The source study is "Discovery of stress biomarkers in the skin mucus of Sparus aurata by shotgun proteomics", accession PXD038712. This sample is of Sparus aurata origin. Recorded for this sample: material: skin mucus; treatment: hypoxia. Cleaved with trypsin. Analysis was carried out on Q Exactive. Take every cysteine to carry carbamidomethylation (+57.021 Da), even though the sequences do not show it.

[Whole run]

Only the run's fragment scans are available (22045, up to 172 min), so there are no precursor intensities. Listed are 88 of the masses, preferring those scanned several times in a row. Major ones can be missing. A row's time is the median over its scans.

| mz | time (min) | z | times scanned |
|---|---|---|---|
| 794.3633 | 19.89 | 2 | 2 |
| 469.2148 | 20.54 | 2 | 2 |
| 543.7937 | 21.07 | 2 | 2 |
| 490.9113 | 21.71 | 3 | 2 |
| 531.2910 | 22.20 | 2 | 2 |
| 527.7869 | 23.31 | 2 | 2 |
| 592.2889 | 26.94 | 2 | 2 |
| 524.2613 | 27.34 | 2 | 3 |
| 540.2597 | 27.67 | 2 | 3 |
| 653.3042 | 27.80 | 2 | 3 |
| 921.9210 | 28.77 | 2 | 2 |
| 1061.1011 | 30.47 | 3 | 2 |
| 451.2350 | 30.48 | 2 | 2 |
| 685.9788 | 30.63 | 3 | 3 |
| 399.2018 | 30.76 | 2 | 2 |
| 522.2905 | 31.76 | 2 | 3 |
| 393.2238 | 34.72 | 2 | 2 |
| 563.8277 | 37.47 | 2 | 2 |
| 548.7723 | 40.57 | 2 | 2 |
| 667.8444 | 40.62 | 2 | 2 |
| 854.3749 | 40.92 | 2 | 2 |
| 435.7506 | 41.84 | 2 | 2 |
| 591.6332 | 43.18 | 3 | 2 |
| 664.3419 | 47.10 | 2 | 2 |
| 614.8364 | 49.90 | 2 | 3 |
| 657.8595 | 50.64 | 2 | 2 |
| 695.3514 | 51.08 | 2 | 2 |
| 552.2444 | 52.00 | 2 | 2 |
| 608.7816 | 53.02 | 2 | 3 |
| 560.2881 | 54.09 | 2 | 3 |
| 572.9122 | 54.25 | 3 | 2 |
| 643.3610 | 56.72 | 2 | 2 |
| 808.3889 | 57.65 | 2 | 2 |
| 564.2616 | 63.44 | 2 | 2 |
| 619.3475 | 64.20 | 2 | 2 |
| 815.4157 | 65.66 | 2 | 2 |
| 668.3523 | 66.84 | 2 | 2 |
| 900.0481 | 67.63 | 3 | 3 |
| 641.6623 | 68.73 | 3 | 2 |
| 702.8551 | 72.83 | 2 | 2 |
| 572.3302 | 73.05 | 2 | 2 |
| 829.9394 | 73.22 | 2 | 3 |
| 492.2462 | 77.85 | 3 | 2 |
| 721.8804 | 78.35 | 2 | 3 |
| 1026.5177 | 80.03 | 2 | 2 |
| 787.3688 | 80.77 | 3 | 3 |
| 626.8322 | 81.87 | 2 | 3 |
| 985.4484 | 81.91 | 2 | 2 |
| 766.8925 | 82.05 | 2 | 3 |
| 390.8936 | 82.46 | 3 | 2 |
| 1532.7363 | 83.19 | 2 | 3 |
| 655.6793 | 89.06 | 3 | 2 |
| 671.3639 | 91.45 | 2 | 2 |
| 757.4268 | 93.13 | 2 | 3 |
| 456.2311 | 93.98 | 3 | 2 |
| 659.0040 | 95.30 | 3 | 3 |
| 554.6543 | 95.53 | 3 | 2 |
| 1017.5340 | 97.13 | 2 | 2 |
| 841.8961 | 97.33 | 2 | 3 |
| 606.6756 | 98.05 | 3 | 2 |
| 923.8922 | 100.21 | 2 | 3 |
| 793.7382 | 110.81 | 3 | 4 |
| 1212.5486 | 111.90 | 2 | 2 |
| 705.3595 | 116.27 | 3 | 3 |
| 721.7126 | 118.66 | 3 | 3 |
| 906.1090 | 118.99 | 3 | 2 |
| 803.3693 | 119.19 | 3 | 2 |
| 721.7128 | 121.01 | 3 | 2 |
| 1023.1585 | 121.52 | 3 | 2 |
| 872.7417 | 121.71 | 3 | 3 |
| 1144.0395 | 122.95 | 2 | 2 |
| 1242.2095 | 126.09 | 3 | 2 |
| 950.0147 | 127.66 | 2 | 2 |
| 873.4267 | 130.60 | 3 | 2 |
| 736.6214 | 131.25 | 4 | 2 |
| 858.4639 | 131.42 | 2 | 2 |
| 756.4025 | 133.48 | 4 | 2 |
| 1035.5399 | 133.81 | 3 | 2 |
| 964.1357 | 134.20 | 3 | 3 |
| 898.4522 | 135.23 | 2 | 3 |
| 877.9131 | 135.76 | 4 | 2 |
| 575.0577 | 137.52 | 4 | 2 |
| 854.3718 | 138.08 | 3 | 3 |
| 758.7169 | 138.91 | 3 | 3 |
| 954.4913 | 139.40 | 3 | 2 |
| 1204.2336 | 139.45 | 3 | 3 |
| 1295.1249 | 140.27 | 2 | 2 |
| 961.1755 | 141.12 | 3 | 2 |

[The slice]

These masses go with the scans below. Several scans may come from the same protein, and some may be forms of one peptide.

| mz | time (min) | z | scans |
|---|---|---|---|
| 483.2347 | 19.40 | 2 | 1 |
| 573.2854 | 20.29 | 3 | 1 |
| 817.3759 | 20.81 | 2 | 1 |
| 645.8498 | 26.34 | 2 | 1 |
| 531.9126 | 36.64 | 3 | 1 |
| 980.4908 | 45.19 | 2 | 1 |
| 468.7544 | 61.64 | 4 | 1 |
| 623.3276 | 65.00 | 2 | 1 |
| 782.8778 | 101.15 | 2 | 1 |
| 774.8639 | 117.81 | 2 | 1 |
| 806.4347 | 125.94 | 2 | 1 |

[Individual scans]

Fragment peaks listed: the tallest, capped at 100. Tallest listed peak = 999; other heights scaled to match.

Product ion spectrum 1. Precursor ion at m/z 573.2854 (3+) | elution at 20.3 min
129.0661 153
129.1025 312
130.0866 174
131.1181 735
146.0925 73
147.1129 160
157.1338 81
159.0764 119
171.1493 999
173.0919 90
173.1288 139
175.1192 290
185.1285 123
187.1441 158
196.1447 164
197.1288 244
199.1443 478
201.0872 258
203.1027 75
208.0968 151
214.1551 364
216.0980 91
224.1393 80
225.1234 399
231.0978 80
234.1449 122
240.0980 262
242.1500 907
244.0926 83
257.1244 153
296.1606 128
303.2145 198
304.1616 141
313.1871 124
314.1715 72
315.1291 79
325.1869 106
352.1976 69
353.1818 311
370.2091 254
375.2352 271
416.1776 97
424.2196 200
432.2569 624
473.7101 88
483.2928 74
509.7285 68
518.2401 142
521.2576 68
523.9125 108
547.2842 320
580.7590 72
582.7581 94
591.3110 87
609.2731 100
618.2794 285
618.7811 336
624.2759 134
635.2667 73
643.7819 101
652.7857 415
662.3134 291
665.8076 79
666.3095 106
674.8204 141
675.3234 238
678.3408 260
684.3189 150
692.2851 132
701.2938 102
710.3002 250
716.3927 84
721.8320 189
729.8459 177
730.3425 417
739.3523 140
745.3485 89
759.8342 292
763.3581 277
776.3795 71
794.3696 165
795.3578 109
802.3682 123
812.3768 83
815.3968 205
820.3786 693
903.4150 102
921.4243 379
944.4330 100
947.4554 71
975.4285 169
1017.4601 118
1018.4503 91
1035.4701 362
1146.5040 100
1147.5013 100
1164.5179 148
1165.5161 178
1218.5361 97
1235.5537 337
Assignment: IQQLAENTGTDDERK
ID confidence: 99%
Competing matches: n/a
Labelled peaks: y_1 = 147.1129, y_2 = 303.2145, y_3 = 432.2569, y_4 = 547.2842, y_5 = 662.3134, y_6 = 763.3581, y_7 = 820.3786, y_8 = 921.4243, y_9 = 1035.4701, y_9^2 = 518.2401, y_10 = 1164.5179, y_10^2 = 582.7581, y_11 = 1235.5537, y_11^2 = 618.2794, y_12^2 = 674.8204, b_2 = 242.1500, b_3 = 370.2091, b_4 = 483.2928, y_1-H2O = 129.1025, y_1-NH3 = 130.0866, y_6-H2O = 745.3485, y_7-H2O = 802.3682, y_8-H2O = 903.4150, y_9-H2O = 1017.4601, y_9-NH3 = 1018.4503, y_9-NH3^2 = 509.7285, y_10-H2O = 1146.5040, y_11-H2O^2 = 609.2731, y_12-NH3^2 = 666.3095, y_13-H2O^2 = 729.8459, y_13-NH3^2 = 730.3425, y_14-NH3^2 = 794.3696, b_2-H2O = 224.1393, b_2-NH3 = 225.1234, b_3-H2O = 352.1976, b_3-NH3 = 353.1818, a_2 = 214.1551, int(LA-CO) = 157.1338, int(TG) = 159.0764, int(AE-CO) = 173.0919, int(LA) = 185.1285, int(AE) = 201.0872, int(NT) = 216.0980, int(EN) = 244.0926, int(QQ) = 257.1244, int(LAE-H2O) = 296.1606, int(QLA) = 313.1871, int(LAE) = 314.1715, int(AEN) = 315.1291, int(AENT) = 416.1776, y_11^2 13C = 618.7811, y_10-H2O 13C = 1147.5013, y_10 13C = 1165.5161
Likely co-fragmented peptide: VVVDGSGQCHSTDTVR, 3+, precursor 572.94. Ions: y_1 = 175.1192, b_2 = 199.1443, y_3 = 375.2352, y_5 = 591.3110, y_6 = 678.3408, y_7 = 815.3968, y_8 = 975.4285

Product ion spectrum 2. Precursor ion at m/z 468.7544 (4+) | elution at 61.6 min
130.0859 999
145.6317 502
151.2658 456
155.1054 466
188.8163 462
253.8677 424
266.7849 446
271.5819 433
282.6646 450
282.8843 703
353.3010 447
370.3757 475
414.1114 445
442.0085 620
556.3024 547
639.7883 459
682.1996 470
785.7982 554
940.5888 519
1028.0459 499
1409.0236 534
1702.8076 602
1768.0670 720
Assignment: no confident match

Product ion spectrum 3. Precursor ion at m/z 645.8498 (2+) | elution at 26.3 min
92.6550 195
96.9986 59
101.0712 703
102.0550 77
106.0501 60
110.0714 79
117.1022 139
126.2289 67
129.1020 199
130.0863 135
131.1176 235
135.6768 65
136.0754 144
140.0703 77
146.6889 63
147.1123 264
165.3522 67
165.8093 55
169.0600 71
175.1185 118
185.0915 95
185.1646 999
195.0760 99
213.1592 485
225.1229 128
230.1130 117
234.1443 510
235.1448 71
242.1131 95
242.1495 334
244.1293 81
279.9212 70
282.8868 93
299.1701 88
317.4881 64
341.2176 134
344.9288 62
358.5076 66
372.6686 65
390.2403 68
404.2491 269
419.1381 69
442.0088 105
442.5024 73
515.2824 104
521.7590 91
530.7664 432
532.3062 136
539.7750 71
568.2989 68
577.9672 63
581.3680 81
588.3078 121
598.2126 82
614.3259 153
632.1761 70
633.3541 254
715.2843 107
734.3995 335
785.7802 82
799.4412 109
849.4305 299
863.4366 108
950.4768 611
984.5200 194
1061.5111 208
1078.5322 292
Assignment: VLQTDTTQGISK
ID confidence: 99%
Competing matches: n/a
Labelled peaks: y_1 = 147.1123, y_2 = 234.1443, y_4 = 404.2491, y_5 = 532.3062, y_6 = 633.3541, y_7 = 734.3995, y_8 = 849.4305, y_9 = 950.4768, y_10 = 1078.5322, y_10^2 = 539.7750, b_2 = 213.1592, b_3 = 341.2176, y_1-H2O = 129.1020, y_1-NH3 = 130.0863, y_5-NH3 = 515.2824, y_10-NH3 = 1061.5111, y_10-H2O^2 = 530.7664, a_2 = 185.1646, int(QT) = 230.1130, int(LQ) = 242.1495, int(QGI) = 299.1701, Q immonium = 101.0712, y_2 13C = 235.1448

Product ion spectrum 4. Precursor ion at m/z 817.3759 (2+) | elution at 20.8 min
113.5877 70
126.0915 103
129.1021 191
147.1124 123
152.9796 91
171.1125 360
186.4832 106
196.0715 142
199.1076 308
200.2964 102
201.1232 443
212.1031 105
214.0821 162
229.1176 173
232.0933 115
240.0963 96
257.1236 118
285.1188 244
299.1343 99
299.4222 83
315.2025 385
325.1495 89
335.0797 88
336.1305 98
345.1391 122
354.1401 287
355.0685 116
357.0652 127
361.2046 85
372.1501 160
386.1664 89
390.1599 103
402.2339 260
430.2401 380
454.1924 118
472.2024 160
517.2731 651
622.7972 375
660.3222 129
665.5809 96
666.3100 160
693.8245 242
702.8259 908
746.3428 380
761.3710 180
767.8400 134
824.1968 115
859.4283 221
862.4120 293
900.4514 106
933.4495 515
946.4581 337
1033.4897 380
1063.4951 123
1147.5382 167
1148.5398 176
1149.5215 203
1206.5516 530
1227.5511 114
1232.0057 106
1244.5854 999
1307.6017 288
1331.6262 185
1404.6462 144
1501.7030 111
Assignment: GSSASPNSSINDSPASR
ID confidence: 99%
Competing matches: n/a
Labelled peaks: y_4 = 430.2401, y_5 = 517.2731, y_7 = 746.3428, y_8 = 859.4283, y_9 = 946.4581, y_10 = 1033.4897, y_11 = 1147.5382, y_12 = 1244.5854, y_12^2 = 622.7972, y_13 = 1331.6262, y_13^2 = 666.3100, b_3 = 232.0933, b_5 = 390.1599, y_12-NH3 = 1227.5511, b_3-H2O = 214.0821, b_4-H2O = 285.1188, b_5-H2O = 372.1501, int(SPN) = 299.1343, int(SPNS) = 386.1664, y_11 13C = 1148.5398

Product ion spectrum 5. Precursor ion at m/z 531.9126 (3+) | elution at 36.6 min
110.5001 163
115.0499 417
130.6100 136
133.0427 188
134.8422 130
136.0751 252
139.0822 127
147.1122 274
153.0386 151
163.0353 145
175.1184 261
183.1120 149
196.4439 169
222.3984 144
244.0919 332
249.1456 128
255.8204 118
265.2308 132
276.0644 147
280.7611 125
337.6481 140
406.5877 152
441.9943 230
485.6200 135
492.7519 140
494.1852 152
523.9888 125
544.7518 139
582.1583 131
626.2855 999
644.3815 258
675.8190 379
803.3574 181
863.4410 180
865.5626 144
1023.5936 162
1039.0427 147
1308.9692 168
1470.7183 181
Assignment: no reliable match

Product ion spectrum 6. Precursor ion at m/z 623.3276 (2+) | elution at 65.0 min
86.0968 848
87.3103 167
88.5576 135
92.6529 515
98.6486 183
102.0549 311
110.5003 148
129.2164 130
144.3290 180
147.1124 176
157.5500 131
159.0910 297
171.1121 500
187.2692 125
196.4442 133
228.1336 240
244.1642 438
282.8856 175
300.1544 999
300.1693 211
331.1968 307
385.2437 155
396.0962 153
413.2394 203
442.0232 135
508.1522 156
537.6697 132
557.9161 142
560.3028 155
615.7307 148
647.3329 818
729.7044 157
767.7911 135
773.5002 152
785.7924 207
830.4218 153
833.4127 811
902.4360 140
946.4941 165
Assignment: LGELWSTQSPK
ID confidence: 99%
Competing matches: n/a
Labelled peaks: y_1 = 147.1124, y_2 = 244.1642, y_3 = 331.1968, y_5 = 560.3028, y_6 = 647.3329, y_7 = 833.4127, y_8 = 946.4941, b_2 = 171.1121, b_3 = 300.1544, b_4 = 413.2394, a_4 = 385.2437, int(LW) = 300.1693, L/I immonium = 86.0968, E immonium = 102.0549, W immonium = 159.0910

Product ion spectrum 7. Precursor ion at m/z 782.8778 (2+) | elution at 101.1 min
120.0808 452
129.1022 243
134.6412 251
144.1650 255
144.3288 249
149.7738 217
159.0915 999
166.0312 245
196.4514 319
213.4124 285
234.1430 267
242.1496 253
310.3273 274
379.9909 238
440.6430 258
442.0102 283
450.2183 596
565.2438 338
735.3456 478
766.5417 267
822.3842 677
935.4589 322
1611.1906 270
Assignment: WSQDLLSGLDSESK
ID confidence: 90%
Competing matches: n/a
Labelled peaks: y_2 = 234.1430, y_4 = 450.2183, y_5 = 565.2438, y_7 = 735.3456, y_8 = 822.3842, y_9 = 935.4589, y_1-H2O = 129.1022, W immonium = 159.0915

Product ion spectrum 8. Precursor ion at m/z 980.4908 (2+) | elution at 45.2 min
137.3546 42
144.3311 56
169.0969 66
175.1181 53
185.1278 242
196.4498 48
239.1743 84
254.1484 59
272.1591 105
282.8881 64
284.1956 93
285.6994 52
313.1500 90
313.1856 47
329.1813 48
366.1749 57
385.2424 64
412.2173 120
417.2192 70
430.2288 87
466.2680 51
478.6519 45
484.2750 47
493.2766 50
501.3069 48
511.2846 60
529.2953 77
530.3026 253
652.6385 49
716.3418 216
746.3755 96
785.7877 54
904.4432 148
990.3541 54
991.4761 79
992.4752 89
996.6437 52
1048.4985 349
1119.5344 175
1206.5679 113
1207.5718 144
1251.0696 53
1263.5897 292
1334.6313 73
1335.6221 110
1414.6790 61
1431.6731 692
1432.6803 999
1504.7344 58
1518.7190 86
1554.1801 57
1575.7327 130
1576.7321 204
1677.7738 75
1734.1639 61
Assignment: LAVTGSPAGSAGSGTTDLNQR
ID confidence: 99%
Competing matches: n/a
Labelled peaks: y_1 = 175.1181, y_3 = 417.2192, y_4 = 530.3026, y_6 = 746.3755, y_8 = 904.4432, y_9 = 991.4761, y_10 = 1048.4985, y_11 = 1119.5344, y_12 = 1206.5679, y_13 = 1263.5897, y_14 = 1334.6313, y_15 = 1431.6731, y_15^2 = 716.3418, y_16 = 1518.7190, y_17 = 1575.7327, b_2 = 185.1278, b_3 = 284.1956, b_4 = 385.2424, b_6 = 529.2953, b_6-H2O = 511.2846, int(PA) = 169.0969, int(AVT-H2O) = 254.1484, int(AVT) = 272.1591, int(GSPA) = 313.1500, int(AVTG) = 329.1813, y_9 13C = 992.4752, y_12 13C = 1207.5718, y_15 13C = 1432.6803, y_17 13C = 1576.7321

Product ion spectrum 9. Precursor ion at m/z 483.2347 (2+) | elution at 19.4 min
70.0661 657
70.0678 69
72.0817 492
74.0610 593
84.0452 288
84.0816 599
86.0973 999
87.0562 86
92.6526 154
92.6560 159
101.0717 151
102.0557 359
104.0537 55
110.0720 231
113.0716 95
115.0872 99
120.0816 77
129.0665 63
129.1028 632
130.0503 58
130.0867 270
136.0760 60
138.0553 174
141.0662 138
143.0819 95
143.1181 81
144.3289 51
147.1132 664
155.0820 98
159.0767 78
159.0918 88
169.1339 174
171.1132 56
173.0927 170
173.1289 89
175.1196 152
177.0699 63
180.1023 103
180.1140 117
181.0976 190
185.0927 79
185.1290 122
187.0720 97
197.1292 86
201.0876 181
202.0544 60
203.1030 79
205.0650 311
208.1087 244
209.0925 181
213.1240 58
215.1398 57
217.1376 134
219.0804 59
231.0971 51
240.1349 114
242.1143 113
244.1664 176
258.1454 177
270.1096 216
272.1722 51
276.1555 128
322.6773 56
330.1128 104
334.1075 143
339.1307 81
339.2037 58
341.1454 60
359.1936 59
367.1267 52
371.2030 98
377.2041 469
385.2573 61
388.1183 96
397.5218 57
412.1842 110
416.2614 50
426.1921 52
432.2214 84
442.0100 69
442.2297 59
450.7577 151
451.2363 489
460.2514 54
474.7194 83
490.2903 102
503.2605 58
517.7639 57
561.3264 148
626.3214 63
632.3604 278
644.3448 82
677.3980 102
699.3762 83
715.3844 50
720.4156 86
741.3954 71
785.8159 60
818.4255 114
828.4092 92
Assignment: M(ox)GEAAITEK
ID confidence: 99%
Competing matches: n/a
Labelled peaks: y_1 = 147.1132, y_2 = 276.1555, y_3 = 377.2041, y_4 = 490.2903, y_5 = 561.3264, y_6 = 632.3604, y_8 = 818.4255, b_2 = 205.0650, b_3 = 334.1075, y_1-H2O = 129.1028, y_1-NH3 = 130.0867, y_2-H2O = 258.1454, y_3-H2O = 359.1936, b_2-CH4SO = 141.0662, b_3-CH4SO = 270.1096, b_4-CH4SO = 341.1454, b_5-CH4SO = 412.1842, a_2 = 177.0699, prec-CH4SO^2 = 451.2363, prec-NH3^2 = 474.7194, T immonium = 74.0610, E-H2O immonium = 84.0452, K-NH3 immonium = 84.0816, L/I immonium = 86.0973, E immonium = 102.0557, M immonium = 104.0537

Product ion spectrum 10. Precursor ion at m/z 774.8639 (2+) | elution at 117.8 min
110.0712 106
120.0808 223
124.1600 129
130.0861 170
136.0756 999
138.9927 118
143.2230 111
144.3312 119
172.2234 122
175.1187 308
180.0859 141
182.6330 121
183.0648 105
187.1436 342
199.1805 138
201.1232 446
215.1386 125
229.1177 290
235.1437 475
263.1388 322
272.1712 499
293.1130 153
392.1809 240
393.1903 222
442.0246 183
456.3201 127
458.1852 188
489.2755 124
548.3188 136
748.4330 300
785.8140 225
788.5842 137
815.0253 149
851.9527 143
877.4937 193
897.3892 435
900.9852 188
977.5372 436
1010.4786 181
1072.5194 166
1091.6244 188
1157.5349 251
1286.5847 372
Assignment: VYEFLNQFDSMR
ID confidence: 99%
Competing matches: n/a
Labelled peaks: y_1 = 175.1187, y_3 = 393.1903, y_7 = 897.3892, y_8 = 1010.4786, y_9 = 1157.5349, y_10 = 1286.5847, b_2 = 263.1388, b_3 = 392.1809, a_2 = 235.1437, F immonium = 120.0808, Y immonium = 136.0756

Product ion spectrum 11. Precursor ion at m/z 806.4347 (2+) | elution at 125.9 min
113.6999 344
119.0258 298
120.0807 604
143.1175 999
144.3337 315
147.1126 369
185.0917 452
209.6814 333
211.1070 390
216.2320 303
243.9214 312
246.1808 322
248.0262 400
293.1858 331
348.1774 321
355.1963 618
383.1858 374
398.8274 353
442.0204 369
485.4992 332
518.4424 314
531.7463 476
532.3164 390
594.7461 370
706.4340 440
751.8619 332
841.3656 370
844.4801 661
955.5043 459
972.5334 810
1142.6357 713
Assignment: AVSPDGLQEAIDGLVK
ID confidence: 90%
Competing matches: n/a
Labelled peaks: y_1 = 147.1126, y_2 = 246.1808, y_8 = 844.4801, y_9 = 972.5334, y_11 = 1142.6357, b_4 = 355.1963, y_9-NH3 = 955.5043, a_2 = 143.1175

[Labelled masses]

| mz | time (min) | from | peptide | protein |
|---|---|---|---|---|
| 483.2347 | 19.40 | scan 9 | M(ox)GEAAITEK | NUDC |
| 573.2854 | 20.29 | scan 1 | IQQLAENTGTDDERK | PGM3 |
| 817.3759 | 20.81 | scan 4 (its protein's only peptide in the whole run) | GSSASPNSSINDSPASR | GATAD2A (rests on one peptide) |
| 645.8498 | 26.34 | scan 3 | VLQTDTTQGISK | crybg1a |
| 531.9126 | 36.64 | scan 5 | unknown | - |
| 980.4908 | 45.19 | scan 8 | LAVTGSPAGSAGSGTTDLNQR | GLRX3 |
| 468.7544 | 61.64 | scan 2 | unknown | - |
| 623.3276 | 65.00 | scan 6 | LGELWSTQSPK | HMGB2 |
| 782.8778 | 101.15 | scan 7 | WSQDLLSGLDSESK | znf185 |
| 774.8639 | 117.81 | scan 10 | VYEFLNQFDSMR | PSMD3 |
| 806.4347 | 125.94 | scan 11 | AVSPDGLQEAIDGLVK | PGM3 |

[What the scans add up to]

- Scans 1 and 11: 2 peptides of Phosphoacetylglucosamine mutase (PGM3, A0A671X0C9). These scans cover residues 389-403 and 475-490 of its 546 residues.